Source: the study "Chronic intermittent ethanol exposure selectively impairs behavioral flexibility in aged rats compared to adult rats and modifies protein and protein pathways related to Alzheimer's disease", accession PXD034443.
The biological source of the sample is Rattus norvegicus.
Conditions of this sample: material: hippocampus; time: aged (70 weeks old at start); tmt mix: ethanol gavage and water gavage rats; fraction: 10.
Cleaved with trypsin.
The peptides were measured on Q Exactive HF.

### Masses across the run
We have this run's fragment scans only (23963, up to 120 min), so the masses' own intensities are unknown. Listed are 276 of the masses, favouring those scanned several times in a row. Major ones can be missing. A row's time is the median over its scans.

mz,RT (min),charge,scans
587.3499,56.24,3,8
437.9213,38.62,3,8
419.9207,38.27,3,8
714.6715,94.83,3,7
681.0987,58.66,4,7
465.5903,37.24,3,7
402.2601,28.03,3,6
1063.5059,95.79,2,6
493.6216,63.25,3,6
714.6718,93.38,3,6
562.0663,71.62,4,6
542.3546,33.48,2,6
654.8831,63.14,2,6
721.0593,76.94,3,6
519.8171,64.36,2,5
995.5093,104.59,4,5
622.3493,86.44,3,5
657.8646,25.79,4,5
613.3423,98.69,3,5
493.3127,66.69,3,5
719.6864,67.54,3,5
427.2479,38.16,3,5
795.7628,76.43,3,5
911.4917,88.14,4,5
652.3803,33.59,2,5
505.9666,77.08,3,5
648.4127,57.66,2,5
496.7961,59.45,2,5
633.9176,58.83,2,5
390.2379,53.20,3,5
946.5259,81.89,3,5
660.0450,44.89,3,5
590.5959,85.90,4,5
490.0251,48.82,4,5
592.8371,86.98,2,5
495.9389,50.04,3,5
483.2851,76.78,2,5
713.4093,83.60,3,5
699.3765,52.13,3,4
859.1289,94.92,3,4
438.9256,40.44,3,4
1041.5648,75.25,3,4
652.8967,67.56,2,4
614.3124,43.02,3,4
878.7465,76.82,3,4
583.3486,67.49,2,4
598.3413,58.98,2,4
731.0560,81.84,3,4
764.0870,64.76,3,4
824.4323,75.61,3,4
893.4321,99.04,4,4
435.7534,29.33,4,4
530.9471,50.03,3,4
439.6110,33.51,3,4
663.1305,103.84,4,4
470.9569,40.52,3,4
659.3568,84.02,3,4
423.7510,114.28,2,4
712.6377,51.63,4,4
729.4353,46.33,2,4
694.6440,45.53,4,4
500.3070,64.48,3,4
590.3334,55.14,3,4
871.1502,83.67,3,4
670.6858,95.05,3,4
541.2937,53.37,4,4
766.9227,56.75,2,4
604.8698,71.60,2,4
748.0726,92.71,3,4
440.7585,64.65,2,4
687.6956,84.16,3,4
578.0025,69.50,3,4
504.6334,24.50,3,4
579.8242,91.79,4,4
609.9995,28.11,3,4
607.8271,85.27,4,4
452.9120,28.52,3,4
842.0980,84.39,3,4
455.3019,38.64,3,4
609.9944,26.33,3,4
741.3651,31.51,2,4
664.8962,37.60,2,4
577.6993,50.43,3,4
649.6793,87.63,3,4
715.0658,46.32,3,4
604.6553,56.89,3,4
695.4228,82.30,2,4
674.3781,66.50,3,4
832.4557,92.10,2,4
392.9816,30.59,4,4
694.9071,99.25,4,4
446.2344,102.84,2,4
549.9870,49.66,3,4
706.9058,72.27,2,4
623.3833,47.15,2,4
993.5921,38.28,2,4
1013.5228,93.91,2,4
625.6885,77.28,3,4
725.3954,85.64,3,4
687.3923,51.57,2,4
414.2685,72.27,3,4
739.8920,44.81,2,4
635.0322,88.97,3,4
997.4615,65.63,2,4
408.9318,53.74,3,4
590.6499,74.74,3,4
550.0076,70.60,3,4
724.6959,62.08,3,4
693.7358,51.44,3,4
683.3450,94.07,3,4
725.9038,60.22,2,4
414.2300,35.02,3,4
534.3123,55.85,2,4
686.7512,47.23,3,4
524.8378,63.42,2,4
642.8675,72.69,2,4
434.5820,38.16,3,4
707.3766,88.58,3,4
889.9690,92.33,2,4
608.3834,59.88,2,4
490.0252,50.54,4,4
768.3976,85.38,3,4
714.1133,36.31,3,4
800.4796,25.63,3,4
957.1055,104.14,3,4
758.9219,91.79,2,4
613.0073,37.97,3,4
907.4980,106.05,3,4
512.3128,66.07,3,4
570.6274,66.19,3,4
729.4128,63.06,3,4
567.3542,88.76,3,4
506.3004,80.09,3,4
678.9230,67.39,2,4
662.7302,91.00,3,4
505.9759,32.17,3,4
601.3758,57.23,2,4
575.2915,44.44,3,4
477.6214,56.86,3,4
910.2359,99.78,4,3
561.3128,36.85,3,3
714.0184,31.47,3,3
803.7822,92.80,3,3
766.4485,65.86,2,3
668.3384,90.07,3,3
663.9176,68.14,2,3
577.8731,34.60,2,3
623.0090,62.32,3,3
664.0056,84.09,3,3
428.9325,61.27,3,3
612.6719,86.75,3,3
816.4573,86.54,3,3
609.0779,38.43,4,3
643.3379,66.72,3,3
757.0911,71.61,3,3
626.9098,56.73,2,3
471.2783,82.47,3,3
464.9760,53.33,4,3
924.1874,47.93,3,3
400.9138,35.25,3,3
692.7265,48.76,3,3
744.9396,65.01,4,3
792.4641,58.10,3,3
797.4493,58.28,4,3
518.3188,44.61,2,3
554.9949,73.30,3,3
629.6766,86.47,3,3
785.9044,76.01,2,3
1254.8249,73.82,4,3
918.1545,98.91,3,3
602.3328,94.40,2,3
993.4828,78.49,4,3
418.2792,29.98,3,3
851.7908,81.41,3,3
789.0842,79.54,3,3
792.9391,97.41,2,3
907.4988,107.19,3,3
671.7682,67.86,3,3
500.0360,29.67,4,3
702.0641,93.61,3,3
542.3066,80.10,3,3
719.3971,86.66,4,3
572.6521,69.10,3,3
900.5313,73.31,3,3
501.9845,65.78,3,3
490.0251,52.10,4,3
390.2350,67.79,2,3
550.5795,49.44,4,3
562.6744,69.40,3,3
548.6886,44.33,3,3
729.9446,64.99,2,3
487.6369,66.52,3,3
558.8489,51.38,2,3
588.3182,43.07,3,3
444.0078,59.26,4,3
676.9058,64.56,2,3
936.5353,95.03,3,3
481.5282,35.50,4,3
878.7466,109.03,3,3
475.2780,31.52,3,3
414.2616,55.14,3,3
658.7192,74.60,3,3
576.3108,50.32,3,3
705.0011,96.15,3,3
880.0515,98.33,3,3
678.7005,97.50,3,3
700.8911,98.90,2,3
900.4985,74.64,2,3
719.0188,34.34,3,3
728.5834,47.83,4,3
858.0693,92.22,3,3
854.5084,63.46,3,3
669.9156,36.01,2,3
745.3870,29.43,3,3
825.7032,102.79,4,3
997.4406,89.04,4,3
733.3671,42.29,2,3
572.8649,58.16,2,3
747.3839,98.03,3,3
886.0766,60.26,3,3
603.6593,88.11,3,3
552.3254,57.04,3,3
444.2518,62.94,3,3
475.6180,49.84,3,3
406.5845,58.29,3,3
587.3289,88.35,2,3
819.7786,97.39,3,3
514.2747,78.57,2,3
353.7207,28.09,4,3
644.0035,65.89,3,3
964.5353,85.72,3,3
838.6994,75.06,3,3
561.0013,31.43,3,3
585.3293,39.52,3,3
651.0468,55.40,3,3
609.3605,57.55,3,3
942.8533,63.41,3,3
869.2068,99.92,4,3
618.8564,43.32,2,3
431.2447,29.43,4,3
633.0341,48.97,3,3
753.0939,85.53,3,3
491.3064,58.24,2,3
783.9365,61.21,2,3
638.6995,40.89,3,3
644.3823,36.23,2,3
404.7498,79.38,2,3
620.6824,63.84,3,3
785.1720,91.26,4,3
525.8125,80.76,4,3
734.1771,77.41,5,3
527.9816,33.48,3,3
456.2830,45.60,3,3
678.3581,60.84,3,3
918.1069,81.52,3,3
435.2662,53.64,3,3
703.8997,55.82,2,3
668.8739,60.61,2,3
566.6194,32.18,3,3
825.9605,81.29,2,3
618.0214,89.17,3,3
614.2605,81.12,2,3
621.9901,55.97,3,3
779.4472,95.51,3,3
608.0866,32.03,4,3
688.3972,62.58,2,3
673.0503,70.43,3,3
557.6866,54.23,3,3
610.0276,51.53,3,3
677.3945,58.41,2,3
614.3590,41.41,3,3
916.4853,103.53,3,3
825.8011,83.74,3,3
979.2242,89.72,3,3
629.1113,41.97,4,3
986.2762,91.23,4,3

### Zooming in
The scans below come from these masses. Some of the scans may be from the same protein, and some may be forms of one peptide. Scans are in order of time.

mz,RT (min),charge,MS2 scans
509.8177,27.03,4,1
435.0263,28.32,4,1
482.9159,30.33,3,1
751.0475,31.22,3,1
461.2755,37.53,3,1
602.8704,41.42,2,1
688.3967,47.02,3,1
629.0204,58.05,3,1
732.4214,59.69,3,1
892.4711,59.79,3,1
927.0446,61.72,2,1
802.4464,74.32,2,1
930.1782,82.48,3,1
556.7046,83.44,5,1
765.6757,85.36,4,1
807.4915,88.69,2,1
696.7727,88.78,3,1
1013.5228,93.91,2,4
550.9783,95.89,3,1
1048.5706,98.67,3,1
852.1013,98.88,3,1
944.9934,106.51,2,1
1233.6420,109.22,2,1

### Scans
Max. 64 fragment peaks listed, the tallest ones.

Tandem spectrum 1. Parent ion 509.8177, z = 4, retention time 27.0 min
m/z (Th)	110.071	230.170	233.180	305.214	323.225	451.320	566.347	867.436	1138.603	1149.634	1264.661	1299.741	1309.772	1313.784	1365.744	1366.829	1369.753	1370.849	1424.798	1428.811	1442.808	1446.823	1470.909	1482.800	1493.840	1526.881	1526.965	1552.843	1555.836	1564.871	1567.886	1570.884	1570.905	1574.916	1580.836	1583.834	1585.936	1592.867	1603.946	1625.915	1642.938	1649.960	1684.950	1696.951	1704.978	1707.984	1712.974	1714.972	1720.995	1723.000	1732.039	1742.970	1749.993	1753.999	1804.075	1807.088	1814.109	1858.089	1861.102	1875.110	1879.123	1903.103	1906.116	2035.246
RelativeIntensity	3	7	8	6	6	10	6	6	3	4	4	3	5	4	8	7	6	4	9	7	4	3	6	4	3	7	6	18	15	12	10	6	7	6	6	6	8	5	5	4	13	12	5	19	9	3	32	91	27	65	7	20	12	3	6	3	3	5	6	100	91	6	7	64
Annotated peaks:
m/z 305.214: cleaved tag
m/z 451.320: y(1)
m/z 566.347: y(2)
m/z 867.436: y(5)
m/z 1299.741: y(6)
m/z 1470.909: b(5)
m/z 1585.936: b(6)
ID: [TMTpro]-K[TMTpro]K[TMTpro]GEDDK[TMTpro], probability 90%
Protein: Tyrosine-protein kinase BAZ1B (Baz1b, A6J0E2)

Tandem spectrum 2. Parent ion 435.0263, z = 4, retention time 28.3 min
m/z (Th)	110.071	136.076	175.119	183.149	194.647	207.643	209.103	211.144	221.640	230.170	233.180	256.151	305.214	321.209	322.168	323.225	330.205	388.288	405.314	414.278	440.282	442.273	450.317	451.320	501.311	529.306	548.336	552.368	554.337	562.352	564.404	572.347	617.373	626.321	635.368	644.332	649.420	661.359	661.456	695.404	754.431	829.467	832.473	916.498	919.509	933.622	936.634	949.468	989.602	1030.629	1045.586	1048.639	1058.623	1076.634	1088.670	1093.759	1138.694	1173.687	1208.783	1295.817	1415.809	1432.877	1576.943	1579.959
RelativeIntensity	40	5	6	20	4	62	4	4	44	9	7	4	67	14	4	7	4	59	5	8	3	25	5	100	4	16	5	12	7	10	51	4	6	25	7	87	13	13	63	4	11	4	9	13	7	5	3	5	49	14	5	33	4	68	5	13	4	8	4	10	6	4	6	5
Annotated peaks:
m/z 110.071: H immonium
m/z 183.149: int. PL-CO
m/z 211.144: int. PL
m/z 221.640: b(1)++
m/z 256.151: b(2)-H2O++
m/z 305.214: cleaved tag
m/z 414.278: a(1)
m/z 442.273: b(1)
m/z 451.320: y(1)
m/z 501.311: a(2)
m/z 529.306: b(2)
m/z 548.336: int. DK[TMTpro]
m/z 564.404: y(2)
m/z 626.321: b(3)-H2O
m/z 635.368: int. SDK[TMTpro]
m/z 644.332: b(3)
m/z 661.456: y(3)
m/z 1048.639: a(4)
m/z 1058.623: b(4)-H2O
m/z 1076.634: b(4)
m/z 1093.759: y(4)
m/z 1173.687: b(5)
m/z 1208.783: y(5)
m/z 1295.817: y(6)
ID: [TMTpro]-HSDK[TMTpro]PLK[TMTpro], probability 99%
Protein: Tyrosine-protein kinase BAZ1B (Baz1b, A6J0E2)

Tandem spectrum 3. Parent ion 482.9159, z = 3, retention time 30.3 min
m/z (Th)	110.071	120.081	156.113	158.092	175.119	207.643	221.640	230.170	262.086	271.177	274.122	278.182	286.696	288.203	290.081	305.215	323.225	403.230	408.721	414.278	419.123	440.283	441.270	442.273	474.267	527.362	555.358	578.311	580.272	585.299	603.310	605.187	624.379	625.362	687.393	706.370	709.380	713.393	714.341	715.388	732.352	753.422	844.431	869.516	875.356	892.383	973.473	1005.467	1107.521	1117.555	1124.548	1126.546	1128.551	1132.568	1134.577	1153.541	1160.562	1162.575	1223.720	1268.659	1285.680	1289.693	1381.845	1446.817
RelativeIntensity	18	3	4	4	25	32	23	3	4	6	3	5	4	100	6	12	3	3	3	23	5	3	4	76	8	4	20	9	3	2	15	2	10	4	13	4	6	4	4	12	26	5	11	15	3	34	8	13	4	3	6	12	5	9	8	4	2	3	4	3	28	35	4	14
Annotated peaks:
m/z 110.071: H immonium
m/z 158.092: y(1)-NH3
m/z 175.119: y(1)
m/z 221.640: b(1)++
m/z 262.086: int. C[Carbamidomethyl]E-CO
m/z 271.177: y(2)-NH3
m/z 274.122: int. LC[Carbamidomethyl]
m/z 278.182: b(2)++
m/z 288.203: y(2)
m/z 290.081: int. C[Carbamidomethyl]E
m/z 305.215: cleaved tag
m/z 403.230: y(3)
m/z 414.278: a(1)
m/z 419.123: int. C[Carbamidomethyl]EE
m/z 442.273: b(1)
m/z 474.267: y(4)
m/z 527.362: a(2)
m/z 555.358: b(2)
m/z 580.272: b(7)++
m/z 585.299: y(5)-H2O
m/z 603.310: y(5)
m/z 687.393: a(3)
m/z 714.341: y(6)-H2O
m/z 715.388: b(3)
m/z 732.352: y(6)
m/z 844.431: b(4)
m/z 875.356: y(7)-NH3
m/z 892.383: y(7)
m/z 973.473: b(5)
m/z 1005.467: y(8)
ID: [TMTpro]-HLC[Carbamidomethyl]EEADIR, probability 99%
Protein: Neurofibromin (Nf1, P97526)

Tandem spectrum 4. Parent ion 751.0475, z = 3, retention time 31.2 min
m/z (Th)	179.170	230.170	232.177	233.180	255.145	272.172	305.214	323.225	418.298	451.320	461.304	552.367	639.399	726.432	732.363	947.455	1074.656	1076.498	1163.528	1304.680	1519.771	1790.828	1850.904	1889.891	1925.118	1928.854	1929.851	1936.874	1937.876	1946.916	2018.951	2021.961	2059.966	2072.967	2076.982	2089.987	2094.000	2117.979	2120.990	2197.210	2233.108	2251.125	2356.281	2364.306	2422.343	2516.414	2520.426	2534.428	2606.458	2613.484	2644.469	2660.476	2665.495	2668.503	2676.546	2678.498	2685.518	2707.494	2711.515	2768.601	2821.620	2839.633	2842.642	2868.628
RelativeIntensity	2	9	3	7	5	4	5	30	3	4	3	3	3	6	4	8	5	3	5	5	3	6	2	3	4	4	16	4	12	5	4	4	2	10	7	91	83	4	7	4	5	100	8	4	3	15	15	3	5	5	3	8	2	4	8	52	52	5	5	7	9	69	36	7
Annotated peaks: nothing assigned
ID: unknown

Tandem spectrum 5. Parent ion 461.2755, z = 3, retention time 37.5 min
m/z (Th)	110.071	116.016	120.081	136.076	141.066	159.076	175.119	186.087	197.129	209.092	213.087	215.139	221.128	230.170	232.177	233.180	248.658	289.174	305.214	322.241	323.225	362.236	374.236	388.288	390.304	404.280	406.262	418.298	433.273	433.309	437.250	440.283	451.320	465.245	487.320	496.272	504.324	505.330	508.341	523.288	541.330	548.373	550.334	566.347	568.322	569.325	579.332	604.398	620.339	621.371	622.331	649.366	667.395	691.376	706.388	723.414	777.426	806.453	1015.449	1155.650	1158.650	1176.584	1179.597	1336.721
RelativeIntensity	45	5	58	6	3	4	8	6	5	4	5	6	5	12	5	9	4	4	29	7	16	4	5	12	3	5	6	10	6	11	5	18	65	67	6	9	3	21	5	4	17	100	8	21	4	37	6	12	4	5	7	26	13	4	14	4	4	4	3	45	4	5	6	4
Annotated peaks:
m/z 305.214: cleaved tag
m/z 433.309: y(1)-H2O
m/z 437.250: a(1)
m/z 451.320: y(1)
m/z 465.245: b(1)
m/z 548.373: y(2)
m/z 550.334: a(2)
m/z 621.371: a(3)
m/z 649.366: b(3)
m/z 706.388: b(4)
ID: [TMTpro]-C[Carbamidomethyl]LAGQPK[TMTpro], probability 99%
Protein: Neurofibromin (Nf1, P97526)

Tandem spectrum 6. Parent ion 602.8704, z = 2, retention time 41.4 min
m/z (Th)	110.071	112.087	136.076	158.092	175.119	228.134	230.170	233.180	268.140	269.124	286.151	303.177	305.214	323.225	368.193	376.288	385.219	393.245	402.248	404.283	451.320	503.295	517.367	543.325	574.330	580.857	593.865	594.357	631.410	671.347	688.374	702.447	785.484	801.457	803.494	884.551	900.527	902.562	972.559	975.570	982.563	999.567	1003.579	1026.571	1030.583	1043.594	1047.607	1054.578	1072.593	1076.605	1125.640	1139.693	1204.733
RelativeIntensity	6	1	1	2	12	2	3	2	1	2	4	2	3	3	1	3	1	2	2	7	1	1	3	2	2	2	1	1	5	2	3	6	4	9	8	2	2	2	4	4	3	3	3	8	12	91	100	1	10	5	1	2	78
Annotated peaks:
m/z 112.087: R-NH3 immonium
m/z 158.092: y(1)-NH3
m/z 175.119: y(1)
m/z 286.151: y(2)-NH3
m/z 303.177: y(2)
m/z 305.214: cleaved tag
m/z 376.288: a(1)
m/z 385.219: y(3)-NH3
m/z 402.248: y(3)
m/z 404.283: b(1)
m/z 503.295: y(4)
m/z 517.367: b(2)
m/z 574.330: y(5)
m/z 593.865: precursor-H2O++
m/z 594.357: precursor-NH3++
m/z 631.410: b(3)
m/z 671.347: y(6)-NH3
m/z 688.374: y(6)
m/z 702.447: b(4)
m/z 785.484: b(5)-H2O
m/z 801.457: y(7)
m/z 803.494: b(5)
m/z 884.551: b(6)-H2O
m/z 902.562: b(6)
m/z 1204.733: precursor
ID: [TMTpro]-VLNATVQR, probability 99%
Protein: HECT domain E3 ubiquitin protein ligase 4 (Hectd4, A0A8I5ZZM0)

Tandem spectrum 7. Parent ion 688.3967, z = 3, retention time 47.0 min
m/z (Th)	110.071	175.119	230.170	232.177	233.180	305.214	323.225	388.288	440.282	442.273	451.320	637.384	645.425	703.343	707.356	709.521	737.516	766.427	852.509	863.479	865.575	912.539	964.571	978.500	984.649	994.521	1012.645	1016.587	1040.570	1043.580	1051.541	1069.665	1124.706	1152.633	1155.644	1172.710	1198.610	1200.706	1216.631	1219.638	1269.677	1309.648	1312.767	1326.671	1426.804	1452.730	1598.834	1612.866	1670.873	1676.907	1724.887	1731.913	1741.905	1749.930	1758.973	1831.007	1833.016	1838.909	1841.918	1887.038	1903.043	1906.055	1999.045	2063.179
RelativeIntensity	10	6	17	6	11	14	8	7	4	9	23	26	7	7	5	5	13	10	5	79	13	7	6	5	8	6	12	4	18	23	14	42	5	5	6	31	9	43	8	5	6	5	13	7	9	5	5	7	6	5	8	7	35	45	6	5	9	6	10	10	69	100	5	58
Annotated peaks:
m/z 305.214: cleaved tag
m/z 451.320: y(1)
m/z 637.384: y(3)
m/z 709.521: a(1)
m/z 737.516: b(1)
m/z 766.427: y(4)
m/z 863.479: y(5)
m/z 865.575: b(2)
m/z 984.649: a(3)
m/z 994.521: y(6)
m/z 1012.645: b(3)
m/z 1051.541: y(7)
m/z 1069.665: b(4)
m/z 1172.710: a(5)
m/z 1198.610: y(8)
m/z 1200.706: b(5)
m/z 1309.648: y(9)-NH3
m/z 1326.671: y(9)
m/z 1426.804: b(7)
m/z 1612.866: b(9)
m/z 2063.179: precursor
ID: [TMTpro]-K[TMTpro]QFGMPEGEK[TMTpro], probability 99%
Protein: TBC1 domain family member 9B (Tbc1d9b, F1LRL4)

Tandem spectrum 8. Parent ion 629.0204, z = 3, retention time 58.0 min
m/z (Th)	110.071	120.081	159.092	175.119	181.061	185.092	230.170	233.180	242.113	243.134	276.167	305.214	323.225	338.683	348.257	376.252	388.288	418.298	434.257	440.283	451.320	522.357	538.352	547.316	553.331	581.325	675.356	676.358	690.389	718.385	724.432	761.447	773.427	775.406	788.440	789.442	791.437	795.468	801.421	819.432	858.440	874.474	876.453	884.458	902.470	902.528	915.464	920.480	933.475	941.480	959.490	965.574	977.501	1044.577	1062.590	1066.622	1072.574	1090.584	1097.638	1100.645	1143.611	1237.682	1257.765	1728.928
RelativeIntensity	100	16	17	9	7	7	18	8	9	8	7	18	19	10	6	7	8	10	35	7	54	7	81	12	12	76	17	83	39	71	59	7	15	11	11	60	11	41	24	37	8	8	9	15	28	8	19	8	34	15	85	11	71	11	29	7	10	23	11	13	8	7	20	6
Annotated peaks:
m/z 110.071: H immonium
m/z 120.081: F immonium
m/z 159.092: W immonium
m/z 305.214: cleaved tag
m/z 434.257: b(1)
m/z 451.320: y(1)
m/z 538.352: y(2)
m/z 553.331: a(2)
m/z 581.325: b(2)
m/z 690.389: a(3)
m/z 718.385: b(3)
m/z 724.432: y(3)
m/z 791.437: a(4)
m/z 795.468: y(4)
m/z 801.421: b(4)-H2O
m/z 819.432: b(4)
m/z 902.470: b(5)-H2O
m/z 920.480: b(5)
m/z 959.490: b(6)-H2O
m/z 965.574: y(6)
m/z 977.501: b(6)
m/z 1062.590: a(7)
m/z 1066.622: y(7)
m/z 1072.574: b(7)-H2O
m/z 1090.584: b(7)
m/z 1143.611: b(8)-H2O
ID: [TMTpro]-EFHTTGLAWSK[TMTpro], probability 99%
Protein: Adenylyl cyclase-associated protein 1 (Cap1, Q08163)

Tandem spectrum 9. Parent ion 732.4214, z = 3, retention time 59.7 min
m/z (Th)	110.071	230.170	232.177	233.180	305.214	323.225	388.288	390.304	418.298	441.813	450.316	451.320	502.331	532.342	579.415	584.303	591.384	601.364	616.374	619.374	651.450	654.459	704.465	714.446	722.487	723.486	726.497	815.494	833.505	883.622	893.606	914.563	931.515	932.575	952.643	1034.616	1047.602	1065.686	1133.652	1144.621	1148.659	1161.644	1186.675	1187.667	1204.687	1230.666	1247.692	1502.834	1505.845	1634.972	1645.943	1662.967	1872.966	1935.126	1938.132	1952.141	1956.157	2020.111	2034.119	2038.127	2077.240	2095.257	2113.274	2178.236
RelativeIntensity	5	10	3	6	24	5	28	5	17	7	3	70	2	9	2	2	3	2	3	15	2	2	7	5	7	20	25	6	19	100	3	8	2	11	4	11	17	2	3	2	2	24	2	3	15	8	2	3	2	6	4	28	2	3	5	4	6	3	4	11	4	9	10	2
Annotated peaks:
m/z 305.214: cleaved tag
m/z 390.304: a(1)
m/z 418.298: b(1)
m/z 451.320: y(1)
m/z 532.342: b(2)
m/z 584.303: int. C[Trioxidation]K[TMTpro]
m/z 591.384: a(3)
m/z 601.364: b(3)-H2O
m/z 619.374: b(3)
m/z 714.446: b(4)-H2O
m/z 815.494: b(5)-H2O
m/z 833.505: b(5)
m/z 883.622: y(2)
m/z 914.563: b(6)-H2O
m/z 932.575: b(6)
m/z 1034.616: y(3)
m/z 1047.602: b(7)
m/z 1133.652: a(8)
m/z 1144.621: b(8)-NH3
m/z 1148.659: y(4)
m/z 1161.644: b(8)
ID: [TMTpro]-INSITVDNC[Trioxidation]K[TMTpro]K[TMTpro], probability 90%
Protein: Adenylyl cyclase-associated protein 1 (Cap1, Q08163)

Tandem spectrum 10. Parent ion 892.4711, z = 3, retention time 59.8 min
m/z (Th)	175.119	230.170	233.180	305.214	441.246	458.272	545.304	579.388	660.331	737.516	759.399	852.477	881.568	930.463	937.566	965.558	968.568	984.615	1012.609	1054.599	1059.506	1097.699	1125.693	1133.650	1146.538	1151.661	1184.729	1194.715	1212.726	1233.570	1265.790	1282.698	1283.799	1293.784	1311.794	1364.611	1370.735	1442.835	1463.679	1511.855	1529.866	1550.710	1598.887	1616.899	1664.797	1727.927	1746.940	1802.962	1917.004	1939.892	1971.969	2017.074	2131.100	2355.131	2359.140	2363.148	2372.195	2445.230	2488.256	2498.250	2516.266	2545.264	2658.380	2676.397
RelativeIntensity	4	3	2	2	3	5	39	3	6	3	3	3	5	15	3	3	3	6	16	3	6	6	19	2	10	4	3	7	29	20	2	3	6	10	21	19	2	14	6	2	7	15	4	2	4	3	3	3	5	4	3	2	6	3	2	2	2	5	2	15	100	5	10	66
Annotated peaks:
m/z 175.119: y(1)
m/z 305.214: cleaved tag
m/z 441.246: y(4)-NH3
m/z 458.272: y(4)
m/z 545.304: y(5)
m/z 660.331: y(6)
m/z 737.516: b(1)
m/z 759.399: y(7)
m/z 881.568: b(3)
m/z 930.463: y(9)
m/z 984.615: a(4)
m/z 1012.609: b(4)
m/z 1059.506: y(10)
m/z 1097.699: a(5)
m/z 1125.693: b(5)
m/z 1146.538: y(11)
m/z 1184.729: a(6)
m/z 1194.715: b(6)-H2O
m/z 1212.726: b(6)
m/z 1233.570: y(12)
m/z 1283.799: a(7)
m/z 1293.784: b(7)-H2O
m/z 1311.794: b(7)
m/z 1364.611: y(13)
m/z 1442.835: b(8)
m/z 1463.679: y(14)
m/z 1511.855: b(9)-H2O
m/z 1529.866: b(9)
m/z 1550.710: y(15)
m/z 1598.887: b(10)-H2O
m/z 1616.899: b(10)
m/z 1727.927: b(11)-H2O
m/z 1802.962: b(12)
m/z 1917.004: b(13)
m/z 2131.100: b(15)
ID: [TMTpro]-K[TMTpro]GSMISVMSSEGNVDSPVSR, probability 99%
Protein: Neurofibromin (Nf1, P97526)

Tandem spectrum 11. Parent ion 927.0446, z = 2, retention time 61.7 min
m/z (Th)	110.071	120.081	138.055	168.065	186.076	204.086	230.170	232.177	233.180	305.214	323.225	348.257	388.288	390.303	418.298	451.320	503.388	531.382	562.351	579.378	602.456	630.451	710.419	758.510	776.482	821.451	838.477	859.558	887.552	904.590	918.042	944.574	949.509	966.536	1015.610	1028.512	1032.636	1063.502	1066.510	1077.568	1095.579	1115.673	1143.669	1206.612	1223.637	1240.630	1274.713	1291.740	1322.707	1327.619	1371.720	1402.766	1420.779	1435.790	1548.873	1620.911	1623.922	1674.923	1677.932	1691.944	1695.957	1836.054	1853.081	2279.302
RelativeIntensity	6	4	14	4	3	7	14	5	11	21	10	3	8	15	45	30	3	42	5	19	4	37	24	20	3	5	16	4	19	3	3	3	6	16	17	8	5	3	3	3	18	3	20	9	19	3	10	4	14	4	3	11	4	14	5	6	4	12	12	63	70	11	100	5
Annotated peaks:
m/z 305.214: cleaved tag
m/z 390.303: a(1)
m/z 418.298: b(1)
m/z 451.320: y(1)
m/z 503.388: a(2)
m/z 531.382: b(2)
m/z 562.351: y(2)-NH3
m/z 579.378: y(2)
m/z 602.456: a(3)
m/z 630.451: b(3)
m/z 710.419: y(3)
m/z 758.510: b(4)
m/z 821.451: y(4)-NH3
m/z 838.477: y(4)
m/z 859.558: a(5)
m/z 887.552: b(5)
m/z 918.042: precursor-H2O++
m/z 949.509: y(5)-NH3
m/z 966.536: y(5)
m/z 1015.610: b(6)
m/z 1077.568: y(6)-H2O
m/z 1095.579: y(6)
m/z 1115.673: a(7)
m/z 1143.669: b(7)
m/z 1206.612: y(7)-NH3
m/z 1223.637: y(7)
m/z 1274.713: b(8)
m/z 1322.707: y(8)
m/z 1402.766: b(9)
m/z 1435.790: y(9)
m/z 1853.081: precursor
ID: [TMTpro]-LLVQEQQMQK[TMTpro], probability 99%
Protein: RAS protein activator like 2 (Rasal2, A0A8I6ABU3)

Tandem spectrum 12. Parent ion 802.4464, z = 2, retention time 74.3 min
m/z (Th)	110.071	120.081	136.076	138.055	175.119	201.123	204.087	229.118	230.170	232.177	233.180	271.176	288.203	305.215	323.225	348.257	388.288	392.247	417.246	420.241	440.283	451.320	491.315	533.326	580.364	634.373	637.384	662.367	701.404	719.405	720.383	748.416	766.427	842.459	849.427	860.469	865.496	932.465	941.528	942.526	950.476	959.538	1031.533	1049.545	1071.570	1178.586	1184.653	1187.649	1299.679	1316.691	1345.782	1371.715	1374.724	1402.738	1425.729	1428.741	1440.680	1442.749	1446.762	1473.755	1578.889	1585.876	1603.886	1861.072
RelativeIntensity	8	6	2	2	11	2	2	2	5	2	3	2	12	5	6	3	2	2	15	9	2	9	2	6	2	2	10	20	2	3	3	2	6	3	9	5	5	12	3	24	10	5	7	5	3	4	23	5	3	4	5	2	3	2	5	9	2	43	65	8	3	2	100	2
Annotated peaks:
m/z 175.119: y(1)
m/z 271.176: y(2)-NH3
m/z 288.203: y(2)
m/z 305.215: cleaved tag
m/z 392.247: a(1)
m/z 417.246: y(3)
m/z 420.241: b(1)
m/z 533.326: b(2)
m/z 634.373: a(3)
m/z 662.367: b(3)
m/z 842.459: b(5)-H2O
m/z 860.469: b(5)
m/z 941.528: b(6)-H2O
m/z 942.526: y(8)
m/z 959.538: b(6)
m/z 1071.570: y(9)
m/z 1184.653: y(10)
m/z 1187.649: b(8)
m/z 1316.691: b(9)
m/z 1603.886: precursor
ID: [TMTpro]-DLEPTVIDEIR, probability 99%
Protein: Tubulin alpha-4A chain (Tuba4a, Q5XIF6)

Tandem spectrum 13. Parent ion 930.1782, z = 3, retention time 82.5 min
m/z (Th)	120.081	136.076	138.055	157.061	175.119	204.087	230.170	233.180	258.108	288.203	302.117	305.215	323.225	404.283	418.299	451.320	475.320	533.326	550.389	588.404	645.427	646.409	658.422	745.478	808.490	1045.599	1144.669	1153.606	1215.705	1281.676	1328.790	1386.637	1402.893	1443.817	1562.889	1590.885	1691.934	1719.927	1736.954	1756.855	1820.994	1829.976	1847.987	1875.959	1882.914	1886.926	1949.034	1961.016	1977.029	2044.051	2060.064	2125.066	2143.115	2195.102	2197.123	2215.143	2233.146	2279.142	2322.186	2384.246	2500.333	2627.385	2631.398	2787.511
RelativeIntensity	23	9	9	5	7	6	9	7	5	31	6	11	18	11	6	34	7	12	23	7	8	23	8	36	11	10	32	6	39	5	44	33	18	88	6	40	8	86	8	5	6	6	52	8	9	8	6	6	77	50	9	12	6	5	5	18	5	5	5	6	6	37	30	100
Annotated peaks:
m/z 120.081: F immonium
m/z 136.076: Y immonium
m/z 175.119: y(1)
m/z 288.203: y(2)
m/z 305.215: cleaved tag
m/z 404.283: b(1)
m/z 533.326: b(2)
m/z 646.409: b(3)
m/z 658.422: int. PAGK[TMTpro]
m/z 745.478: b(4)
m/z 1386.637: y(11)
m/z 1402.893: b(8)
m/z 1875.959: y(13)
m/z 2044.051: y(15)
m/z 2143.115: y(16)
ID: [TMTpro]-VELVPAGK[TMTpro]PFYC[Carbamidomethyl]LSSEDLR, probability 90%
Protein: Activin receptor type-1B (Acvr1b, P80202)

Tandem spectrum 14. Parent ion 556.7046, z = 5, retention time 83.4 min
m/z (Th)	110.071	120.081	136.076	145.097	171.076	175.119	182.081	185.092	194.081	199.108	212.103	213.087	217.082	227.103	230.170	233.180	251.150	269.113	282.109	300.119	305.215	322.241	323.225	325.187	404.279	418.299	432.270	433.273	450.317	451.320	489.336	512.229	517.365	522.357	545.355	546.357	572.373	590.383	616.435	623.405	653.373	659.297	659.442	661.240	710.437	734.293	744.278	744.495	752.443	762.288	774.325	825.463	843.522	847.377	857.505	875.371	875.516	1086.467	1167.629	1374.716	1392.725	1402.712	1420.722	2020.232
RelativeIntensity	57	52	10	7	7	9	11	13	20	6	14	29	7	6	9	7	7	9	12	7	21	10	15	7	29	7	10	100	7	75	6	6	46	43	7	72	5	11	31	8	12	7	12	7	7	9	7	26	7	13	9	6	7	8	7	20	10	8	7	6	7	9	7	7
Annotated peaks:
m/z 110.071: H immonium
m/z 120.081: F immonium
m/z 185.092: int. PD-CO
m/z 212.103: int. PN
m/z 213.087: int. PD
m/z 217.082: int. TD
m/z 251.150: int. HL
m/z 282.109: int. PDS-H2O
m/z 300.119: int. PDS
m/z 305.215: cleaved tag
m/z 325.187: int. LPN
m/z 433.273: b(1)
m/z 451.320: y(1)
m/z 512.229: int. C[Carbamidomethyl]THL
m/z 522.357: y(2)
m/z 546.357: b(2)
m/z 623.405: y(3)
m/z 659.442: b(3)
m/z 710.437: y(4)
m/z 825.463: y(5)
m/z 857.505: b(5)-H2O
m/z 875.516: b(5)
m/z 1392.725: a(9)
m/z 1402.712: b(9)-H2O
m/z 1420.722: b(9)
ID: [TMTpro]-QLLTDFC[Carbamidomethyl]THLPNLPDSTAK[TMTpro], probability 99%
Protein: COP9 signalosome complex subunit 4 (Cops4, Q68FS2)

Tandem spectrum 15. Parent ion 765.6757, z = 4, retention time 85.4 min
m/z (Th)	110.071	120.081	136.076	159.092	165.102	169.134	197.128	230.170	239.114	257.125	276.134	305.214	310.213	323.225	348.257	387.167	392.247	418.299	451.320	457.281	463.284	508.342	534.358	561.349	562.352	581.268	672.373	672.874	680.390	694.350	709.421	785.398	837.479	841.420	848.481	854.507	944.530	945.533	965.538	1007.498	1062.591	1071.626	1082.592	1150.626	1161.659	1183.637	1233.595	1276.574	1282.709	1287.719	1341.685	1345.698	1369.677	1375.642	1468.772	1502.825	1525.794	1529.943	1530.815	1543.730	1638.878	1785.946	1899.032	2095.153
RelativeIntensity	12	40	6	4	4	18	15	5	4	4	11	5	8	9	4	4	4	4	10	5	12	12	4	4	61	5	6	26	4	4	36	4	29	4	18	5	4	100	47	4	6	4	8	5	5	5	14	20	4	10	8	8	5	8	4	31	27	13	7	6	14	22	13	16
Annotated peaks:
m/z 110.071: H immonium
m/z 120.081: F immonium
m/z 169.134: int. PV-CO
m/z 197.128: int. PV
m/z 239.114: int. TH
m/z 257.125: int. QQ
m/z 276.134: int. FQ
m/z 305.214: cleaved tag
m/z 310.213: int. PVI
m/z 392.247: b(1)
m/z 451.320: y(1)
m/z 457.281: int. PVIF
m/z 463.284: b(2)
m/z 508.342: y(2)
m/z 534.358: a(3)
m/z 562.352: b(3)
m/z 680.390: y(4)
m/z 709.421: b(4)
m/z 837.479: b(5)
m/z 848.481: y(6)
m/z 945.533: y(7)
m/z 965.538: b(6)
m/z 1062.591: b(7)
m/z 1082.592: y(8)
m/z 1161.659: b(8)
m/z 1183.637: y(9)
m/z 1282.709: y(10)
m/z 1468.772: y(12)
m/z 1525.794: y(13)
m/z 1638.878: y(14)
m/z 1785.946: y(15)
m/z 1899.032: y(16)
m/z 2095.153: y(18)
ID: [TMTpro]-SAVFQQPVIFLGADVTHPPAGDGK[TMTpro], probability 99%
Protein: Protein argonaute-1 (Ago1, A0A8I5Y871)

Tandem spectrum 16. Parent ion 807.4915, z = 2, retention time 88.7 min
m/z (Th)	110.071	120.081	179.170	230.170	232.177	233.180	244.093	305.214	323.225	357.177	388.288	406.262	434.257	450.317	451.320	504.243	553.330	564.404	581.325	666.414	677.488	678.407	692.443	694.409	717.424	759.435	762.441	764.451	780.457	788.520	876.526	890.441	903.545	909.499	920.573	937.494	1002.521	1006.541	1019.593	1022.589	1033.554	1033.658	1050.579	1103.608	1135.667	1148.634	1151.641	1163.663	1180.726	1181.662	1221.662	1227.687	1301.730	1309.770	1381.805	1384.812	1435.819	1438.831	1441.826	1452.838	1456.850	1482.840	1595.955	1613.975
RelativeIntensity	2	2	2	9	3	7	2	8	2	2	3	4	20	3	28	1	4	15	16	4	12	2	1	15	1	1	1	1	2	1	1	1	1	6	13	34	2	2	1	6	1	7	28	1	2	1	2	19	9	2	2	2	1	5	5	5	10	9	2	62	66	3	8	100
Annotated peaks:
m/z 120.081: F immonium
m/z 305.214: cleaved tag
m/z 357.177: int. LNE
m/z 406.262: a(1)
m/z 434.257: b(1)
m/z 451.320: y(1)
m/z 504.243: int. FLNE
m/z 553.330: a(2)
m/z 564.404: y(2)
m/z 581.325: b(2)
m/z 666.414: a(3)
m/z 677.488: y(3)
m/z 694.409: b(3)
m/z 788.520: y(4)-H2O
m/z 903.545: y(5)-NH3
m/z 909.499: a(5)
m/z 920.573: y(5)
m/z 937.494: b(5)
m/z 1022.589: a(6)
m/z 1033.554: b(6)-NH3
m/z 1033.658: y(6)
m/z 1050.579: b(6)
m/z 1135.667: a(7)
m/z 1163.663: b(7)
m/z 1180.726: y(7)
m/z 1613.975: precursor
ID: [TMTpro]-EFLNELLK[TMTpro], probability 99%
Protein: Ubiquitin-protein ligase E3C (Ube3c, D3ZHB7)

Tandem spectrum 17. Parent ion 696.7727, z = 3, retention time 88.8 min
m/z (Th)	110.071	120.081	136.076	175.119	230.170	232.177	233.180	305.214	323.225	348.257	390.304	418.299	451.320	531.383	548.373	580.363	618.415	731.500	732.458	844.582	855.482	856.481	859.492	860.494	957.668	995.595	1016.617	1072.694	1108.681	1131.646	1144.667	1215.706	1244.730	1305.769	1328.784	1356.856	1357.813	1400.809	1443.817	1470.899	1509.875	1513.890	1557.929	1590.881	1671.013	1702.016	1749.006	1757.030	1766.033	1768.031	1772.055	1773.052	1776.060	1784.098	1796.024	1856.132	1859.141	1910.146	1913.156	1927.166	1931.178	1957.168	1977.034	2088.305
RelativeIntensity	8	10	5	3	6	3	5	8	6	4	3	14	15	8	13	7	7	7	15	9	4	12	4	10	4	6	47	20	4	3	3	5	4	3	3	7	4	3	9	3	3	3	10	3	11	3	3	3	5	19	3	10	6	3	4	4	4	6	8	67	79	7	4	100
Annotated peaks:
m/z 305.214: cleaved tag
m/z 390.304: a(1)
m/z 418.299: b(1)
m/z 451.320: y(1)
m/z 531.383: b(2)
m/z 548.373: y(2)
m/z 618.415: b(3)
m/z 731.500: b(4)
m/z 732.458: y(4)
m/z 844.582: b(5)
m/z 957.668: b(6)
m/z 1016.617: y(6)
m/z 1072.694: b(7)
m/z 1131.646: y(7)
m/z 1244.730: y(8)
m/z 1356.856: b(9)
m/z 1357.813: y(9)
m/z 1470.899: y(10)
m/z 1557.929: y(11)
m/z 1671.013: y(12)
m/z 2088.305: precursor
ID: [TMTpro]-LLSLLLDQRPSPK[TMTpro], probability 99%
Protein: HECT domain E3 ubiquitin protein ligase 4 (Hectd4, A0A8I5ZZM0)

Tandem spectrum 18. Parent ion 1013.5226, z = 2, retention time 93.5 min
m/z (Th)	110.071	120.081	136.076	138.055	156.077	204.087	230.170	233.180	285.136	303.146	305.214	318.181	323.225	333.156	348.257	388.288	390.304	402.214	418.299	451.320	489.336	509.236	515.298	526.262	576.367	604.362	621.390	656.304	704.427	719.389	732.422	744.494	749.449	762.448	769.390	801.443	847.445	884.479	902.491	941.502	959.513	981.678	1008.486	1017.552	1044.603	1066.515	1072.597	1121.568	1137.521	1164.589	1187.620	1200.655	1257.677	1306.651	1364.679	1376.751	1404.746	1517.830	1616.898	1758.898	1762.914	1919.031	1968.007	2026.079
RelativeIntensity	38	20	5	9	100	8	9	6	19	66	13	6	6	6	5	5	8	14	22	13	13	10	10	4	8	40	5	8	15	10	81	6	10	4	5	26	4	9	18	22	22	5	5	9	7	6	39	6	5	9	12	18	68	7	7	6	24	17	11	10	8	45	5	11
Annotated peaks:
m/z 110.071: H immonium
m/z 120.081: F immonium
m/z 156.077: y(1)
m/z 285.136: y(2)-H2O
m/z 303.146: y(2)
m/z 305.214: cleaved tag
m/z 318.181: int. GFL
m/z 333.156: int. QGF
m/z 390.304: a(1)
m/z 402.214: y(3)
m/z 418.299: b(1)
m/z 515.298: y(4)
m/z 719.389: y(6)
m/z 847.445: y(7)
m/z 1017.552: y(9)
m/z 1066.515: b(7)
m/z 1364.679: b(10)
ID: [TMTpro]-LSDQC[Carbamidomethyl]TGLQGFLVFH, probability 99%
Protein: Tubulin alpha-4A chain (Tuba4a, Q5XIF6)

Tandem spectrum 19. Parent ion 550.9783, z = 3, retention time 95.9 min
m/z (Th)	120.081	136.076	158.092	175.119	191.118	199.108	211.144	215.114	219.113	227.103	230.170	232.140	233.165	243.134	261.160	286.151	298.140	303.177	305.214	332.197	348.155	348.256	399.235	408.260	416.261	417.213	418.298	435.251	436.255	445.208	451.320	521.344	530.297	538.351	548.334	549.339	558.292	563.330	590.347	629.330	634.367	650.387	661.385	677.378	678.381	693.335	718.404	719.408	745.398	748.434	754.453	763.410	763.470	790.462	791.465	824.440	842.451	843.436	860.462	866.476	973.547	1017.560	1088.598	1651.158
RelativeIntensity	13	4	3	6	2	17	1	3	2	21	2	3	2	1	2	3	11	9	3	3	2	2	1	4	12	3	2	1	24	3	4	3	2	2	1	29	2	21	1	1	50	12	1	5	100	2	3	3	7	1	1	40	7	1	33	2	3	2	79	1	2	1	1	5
Annotated peaks:
m/z 120.081: F immonium
m/z 158.092: y(1)-NH3
m/z 175.119: y(1)
m/z 191.118: int. AF-CO
m/z 199.108: int. PE-CO
m/z 211.144: int. LP
m/z 215.114: y(2)-NH3
m/z 219.113: int. AF
m/z 227.103: int. PE
m/z 232.140: y(2)
m/z 233.165: int. FL-CO
m/z 243.134: int. LE
m/z 261.160: int. FL
m/z 286.151: y(3)-NH3
m/z 298.140: int. PEA
m/z 303.177: y(3)
m/z 305.214: cleaved tag
m/z 332.197: int. AFL
m/z 348.155: int. EAF
m/z 399.235: y(4)-NH3
m/z 408.260: a(1)
m/z 416.261: y(4)
m/z 436.255: b(1)
m/z 445.208: int. PEAF
m/z 521.344: a(2)
m/z 549.339: b(2)
m/z 558.292: int. PEAFL
m/z 563.330: y(5)
m/z 629.330: int. PEAFLA
m/z 634.367: y(6)
m/z 650.387: a(3)
m/z 678.381: b(3)
m/z 745.398: y(7)-H2O
m/z 763.410: y(7)
m/z 763.470: a(4)
m/z 791.465: b(4)
m/z 842.451: y(8)-H2O
m/z 843.436: y(8)-NH3
m/z 860.462: y(8)
m/z 973.547: y(9)
m/z 1017.560: b(6)
m/z 1088.598: b(7)
ID: [TMTpro]-MLELPEAFLAGR, probability 99%
Protein: Aromatic-L-amino-acid decarboxylase (Ddc, P14173)

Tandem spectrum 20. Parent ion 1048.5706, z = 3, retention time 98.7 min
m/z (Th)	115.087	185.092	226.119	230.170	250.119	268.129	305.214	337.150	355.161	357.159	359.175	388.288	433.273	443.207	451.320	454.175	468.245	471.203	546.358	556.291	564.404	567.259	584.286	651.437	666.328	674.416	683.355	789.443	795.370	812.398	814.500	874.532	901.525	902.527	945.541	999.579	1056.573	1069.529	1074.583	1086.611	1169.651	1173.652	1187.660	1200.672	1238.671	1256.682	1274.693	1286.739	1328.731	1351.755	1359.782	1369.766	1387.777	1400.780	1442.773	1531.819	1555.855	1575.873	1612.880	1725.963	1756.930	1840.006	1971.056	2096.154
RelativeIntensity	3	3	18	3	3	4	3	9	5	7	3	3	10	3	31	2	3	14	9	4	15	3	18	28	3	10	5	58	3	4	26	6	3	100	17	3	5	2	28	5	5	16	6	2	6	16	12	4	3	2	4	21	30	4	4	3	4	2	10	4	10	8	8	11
Annotated peaks:
m/z 185.092: int. PS
m/z 226.119: int. PQ
m/z 305.214: cleaved tag
m/z 357.159: int. PQM
m/z 359.175: int. MNL
m/z 433.273: b(1)
m/z 451.320: y(1)
m/z 471.203: int. PQMN
m/z 546.358: b(2)
m/z 564.404: y(2)
m/z 584.286: int. PQMNL
m/z 651.437: y(3)
m/z 674.416: b(3)
m/z 683.355: int. PQMNLV
m/z 789.443: b(4)
m/z 814.500: y(4)
m/z 874.532: a(5)
m/z 902.527: b(5)
m/z 945.541: y(5)
m/z 999.579: b(6)
m/z 1056.573: y(6)-H2O
m/z 1074.583: y(6)
m/z 1086.611: b(7)
m/z 1169.651: b(8)-H2O
m/z 1173.652: y(7)
m/z 1187.660: b(8)
m/z 1256.682: b(9)-H2O
m/z 1274.693: b(9)
m/z 1286.739: y(8)
m/z 1359.782: a(10)
m/z 1369.766: b(10)-H2O
m/z 1387.777: b(10)
m/z 1400.780: y(9)
m/z 1531.819: y(10)
m/z 1612.880: b(12)
m/z 1756.930: y(12)
m/z 1971.056: b(15)
ID: [TMTpro]-QIQDLPSTSLPQMNLVEMYSLK[TMTpro], probability 99%
Protein: Choline/ethanolamine kinase (Chkb, O54783)

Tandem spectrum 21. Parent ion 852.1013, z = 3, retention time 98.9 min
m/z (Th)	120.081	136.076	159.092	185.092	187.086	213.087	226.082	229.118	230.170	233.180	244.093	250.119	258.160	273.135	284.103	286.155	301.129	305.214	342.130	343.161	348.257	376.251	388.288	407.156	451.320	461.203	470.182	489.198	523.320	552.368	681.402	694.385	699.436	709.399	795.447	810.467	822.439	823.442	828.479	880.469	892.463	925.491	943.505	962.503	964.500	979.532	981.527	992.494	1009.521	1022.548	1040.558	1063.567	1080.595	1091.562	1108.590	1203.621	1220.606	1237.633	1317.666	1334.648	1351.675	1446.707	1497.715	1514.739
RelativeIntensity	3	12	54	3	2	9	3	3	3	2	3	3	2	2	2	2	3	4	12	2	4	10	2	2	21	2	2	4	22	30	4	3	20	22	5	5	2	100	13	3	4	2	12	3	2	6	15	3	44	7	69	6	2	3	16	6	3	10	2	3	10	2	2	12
Annotated peaks:
m/z 120.081: F immonium
m/z 136.076: Y immonium
m/z 159.092: W immonium
m/z 185.092: int. PD-CO
m/z 213.087: int. PD
m/z 226.082: int. EN-H2O
m/z 229.118: int. VE
m/z 244.093: int. EN
m/z 258.160: int. WV-CO
m/z 273.135: int. WN-CO
m/z 286.155: int. WV
m/z 301.129: int. WN
m/z 305.214: cleaved tag
m/z 342.130: int. PDE
m/z 343.161: int. VEN
m/z 348.257: a(1)
m/z 376.251: b(1)
m/z 407.156: int. ENY
m/z 451.320: y(1)
m/z 489.198: int. PDEF
m/z 523.320: b(2)
m/z 552.368: y(2)
m/z 681.402: a(3)
m/z 699.436: y(3)
m/z 709.399: b(3)
m/z 795.447: a(4)
m/z 810.467: y(4)-H2O
m/z 823.442: b(4)
m/z 828.479: y(4)
m/z 925.491: y(5)-H2O
m/z 943.505: y(5)
m/z 981.527: a(5)
m/z 992.494: b(5)-NH3
m/z 1009.521: b(5)
m/z 1022.548: y(6)-H2O
m/z 1040.558: y(6)
m/z 1080.595: a(6)
m/z 1091.562: b(6)-NH3
m/z 1108.590: b(6)
m/z 1203.621: y(7)
m/z 1220.606: b(7)-NH3
m/z 1237.633: b(7)
m/z 1317.666: y(8)
m/z 1334.648: b(8)-NH3
m/z 1351.675: b(8)
m/z 1446.707: y(9)
m/z 1497.715: b(9)-NH3
m/z 1514.739: b(9)
ID: [TMTpro]-AFWNWVENYPDEFTK[TMTpro], probability 99%
Protein: Neurofibromin (Nf1, P97526)

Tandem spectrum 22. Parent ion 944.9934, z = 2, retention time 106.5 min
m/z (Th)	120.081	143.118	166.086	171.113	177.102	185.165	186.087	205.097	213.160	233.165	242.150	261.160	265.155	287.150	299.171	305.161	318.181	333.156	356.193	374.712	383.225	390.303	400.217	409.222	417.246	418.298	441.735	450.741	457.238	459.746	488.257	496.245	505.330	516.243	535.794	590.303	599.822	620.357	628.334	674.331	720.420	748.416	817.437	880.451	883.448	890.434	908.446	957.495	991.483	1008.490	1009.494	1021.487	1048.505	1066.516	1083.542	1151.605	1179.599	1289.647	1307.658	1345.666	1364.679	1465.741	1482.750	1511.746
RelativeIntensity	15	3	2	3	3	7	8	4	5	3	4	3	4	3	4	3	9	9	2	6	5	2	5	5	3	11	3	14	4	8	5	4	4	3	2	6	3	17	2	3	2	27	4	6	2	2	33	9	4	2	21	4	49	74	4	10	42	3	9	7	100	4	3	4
Compared with scan 18, the neutral mass is about 137.06 Da lighter. The peaks in common include that scan's b(1), b(7) and b(10). Moved by the same mass: scan 18's y(2) to 166.086 (y(1) here), y(3) to 265.155 (y(2) here).
Annotated peaks:
m/z 120.081: F immonium
m/z 143.118: int. GL-CO
m/z 166.086: y(1)
m/z 171.113: int. GL
m/z 177.102: int. GF-CO
m/z 185.165: int. LV-CO
m/z 186.087: int. QG
m/z 205.097: int. GF
m/z 213.160: int. LV
m/z 233.165: int. FL-CO
m/z 242.150: int. LQ
m/z 261.160: int. FL
m/z 265.155: y(2)
m/z 299.171: int. GLQ
m/z 318.181: int. GFL
m/z 333.156: int. QGF
m/z 356.193: int. GLQG
m/z 390.303: a(1)
m/z 400.217: int. TGLQ
m/z 417.246: int. GFLV
m/z 418.298: b(1)
m/z 505.330: b(2)
m/z 620.357: b(3)
m/z 720.420: a(4)
m/z 748.416: b(4)
m/z 880.451: a(5)
m/z 890.434: b(5)-H2O
m/z 908.446: b(5)
m/z 991.483: b(6)-H2O
m/z 1009.494: b(6)
m/z 1048.505: b(7)-H2O
m/z 1066.516: b(7)
m/z 1151.605: a(8)
m/z 1179.599: b(8)
m/z 1289.647: b(9)-H2O
m/z 1307.658: b(9)
m/z 1364.679: b(10)
m/z 1511.746: b(11)
ID: [TMTpro]-LSDQC[Carbamidomethyl]TGLQGFLVF, probability 99%
Protein: Tubulin alpha-4A chain (Tuba4a, Q5XIF6)

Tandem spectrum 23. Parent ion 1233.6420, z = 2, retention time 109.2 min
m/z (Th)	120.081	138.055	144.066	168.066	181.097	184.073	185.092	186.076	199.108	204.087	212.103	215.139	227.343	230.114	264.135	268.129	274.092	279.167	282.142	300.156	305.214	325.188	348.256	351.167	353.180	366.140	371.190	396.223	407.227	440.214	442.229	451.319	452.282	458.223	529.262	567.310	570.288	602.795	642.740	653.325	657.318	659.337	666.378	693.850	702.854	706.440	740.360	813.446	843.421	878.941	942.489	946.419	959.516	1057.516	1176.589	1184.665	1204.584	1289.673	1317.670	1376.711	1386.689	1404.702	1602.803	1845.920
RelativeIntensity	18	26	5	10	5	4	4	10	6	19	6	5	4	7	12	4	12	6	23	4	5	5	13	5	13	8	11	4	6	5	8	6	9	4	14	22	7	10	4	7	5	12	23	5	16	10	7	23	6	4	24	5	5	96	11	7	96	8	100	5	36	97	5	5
Annotated peaks:
m/z 120.081: F immonium
m/z 181.097: int. PT-H2O
m/z 185.092: int. SP
m/z 199.108: int. PT
m/z 212.103: int. QT-H2O
m/z 215.139: int. TL
m/z 230.114: int. QT
m/z 279.167: y(2)
m/z 300.156: int. PTT
m/z 305.214: cleaved tag
m/z 371.190: int. PTTA
m/z 442.229: int. PTTAA
m/z 452.282: b(1)
m/z 567.310: b(2)
m/z 570.288: int. PTTAAQ
m/z 666.378: b(3)
m/z 813.446: b(4)
m/z 942.489: b(5)
m/z 1057.516: b(6)
m/z 1176.589: a(7)
m/z 1204.584: b(7)
m/z 1289.673: a(8)
m/z 1317.670: b(8)
m/z 1376.711: a(9)
m/z 1386.689: b(9)-H2O
m/z 1404.702: b(9)
m/z 1602.803: b(11)
m/z 1845.920: b(14)
ID: [TMTpro]-FDVFEDFISPTTAAQTLLF, probability 99%
Protein: Importin 7 (Predicted), isoform CRA_c (Ipo7, A6I801)

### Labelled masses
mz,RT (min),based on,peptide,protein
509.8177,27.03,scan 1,[TMTpro]-K[TMTpro]K[TMTpro]GEDDK[TMTpro],Baz1b
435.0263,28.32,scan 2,[TMTpro]-HSDK[TMTpro]PLK[TMTpro],Baz1b
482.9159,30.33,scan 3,[TMTpro]-HLC[Carbamidomethyl]EEADIR,Nf1
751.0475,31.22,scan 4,not assigned,-
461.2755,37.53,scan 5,[TMTpro]-C[Carbamidomethyl]LAGQPK[TMTpro],Nf1
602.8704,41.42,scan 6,[TMTpro]-VLNATVQR,Hectd4
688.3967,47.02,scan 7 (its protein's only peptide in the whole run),[TMTpro]-K[TMTpro]QFGMPEGEK[TMTpro],Tbc1d9b (rests on one peptide)
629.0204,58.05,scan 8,[TMTpro]-EFHTTGLAWSK[TMTpro],Cap1
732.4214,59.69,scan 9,[TMTpro]-INSITVDNC[Trioxidation]K[TMTpro]K[TMTpro],Cap1
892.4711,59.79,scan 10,[TMTpro]-K[TMTpro]GSMISVMSSEGNVDSPVSR,Nf1
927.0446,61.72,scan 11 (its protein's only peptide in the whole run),[TMTpro]-LLVQEQQMQK[TMTpro],Rasal2 (rests on one peptide)
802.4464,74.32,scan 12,[TMTpro]-DLEPTVIDEIR,Tuba4a
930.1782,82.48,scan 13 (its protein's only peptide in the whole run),[TMTpro]-VELVPAGK[TMTpro]PFYC[Carbamidomethyl]LSSEDLR,Acvr1b (rests on one peptide)
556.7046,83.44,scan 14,[TMTpro]-QLLTDFC[Carbamidomethyl]THLPNLPDSTAK[TMTpro],Cops4
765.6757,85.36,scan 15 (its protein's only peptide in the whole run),[TMTpro]-SAVFQQPVIFLGADVTHPPAGDGK[TMTpro],Ago1 (rests on one peptide)
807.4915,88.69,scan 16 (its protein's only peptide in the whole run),[TMTpro]-EFLNELLK[TMTpro],Ube3c (rests on one peptide)
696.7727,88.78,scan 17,[TMTpro]-LLSLLLDQRPSPK[TMTpro],Hectd4
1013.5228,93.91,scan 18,[TMTpro]-LSDQC[Carbamidomethyl]TGLQGFLVFH,Tuba4a
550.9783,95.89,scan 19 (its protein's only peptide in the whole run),[TMTpro]-MLELPEAFLAGR,Ddc (rests on one peptide)
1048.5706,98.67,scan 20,[TMTpro]-QIQDLPSTSLPQMNLVEMYSLK[TMTpro],Chkb
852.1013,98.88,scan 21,[TMTpro]-AFWNWVENYPDEFTK[TMTpro],Nf1
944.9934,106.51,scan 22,[TMTpro]-LSDQC[Carbamidomethyl]TGLQGFLVF,Tuba4a
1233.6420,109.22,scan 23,[TMTpro]-FDVFEDFISPTTAAQTLLF,Ipo7

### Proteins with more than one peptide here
- Scans 1 and 2: 2 peptides of Tyrosine-protein kinase BAZ1B (Baz1b, A6J0E2). These scans cover residues 395-401 and 1189-1195 of its 1476 residues.
- Scans 3, 5, 10 and 21: 4 peptides of Neurofibromin (Nf1, P97526). These scans cover residues 93-99, 219-233, 714-722 and 876-895 of its 2820 residues.
- Scans 6 and 17: 2 peptides of HECT domain E3 ubiquitin protein ligase 4 (Hectd4, A0A8I5ZZM0). These scans cover residues 1921-1933 and 4081-4088 of its 4506 residues.
- Scans 8 and 9: 2 peptides of Adenylyl cyclase-associated protein 1 (Cap1, Q08163). These scans cover residues 198-208 and 366-376 of its 474 residues.
- Scans 12, 18 and 22: 3 peptides of Tubulin alpha-4A chain (Tuba4a, Q5XIF6). These scans cover residues 69-79 and 125-139 of its 448 residues.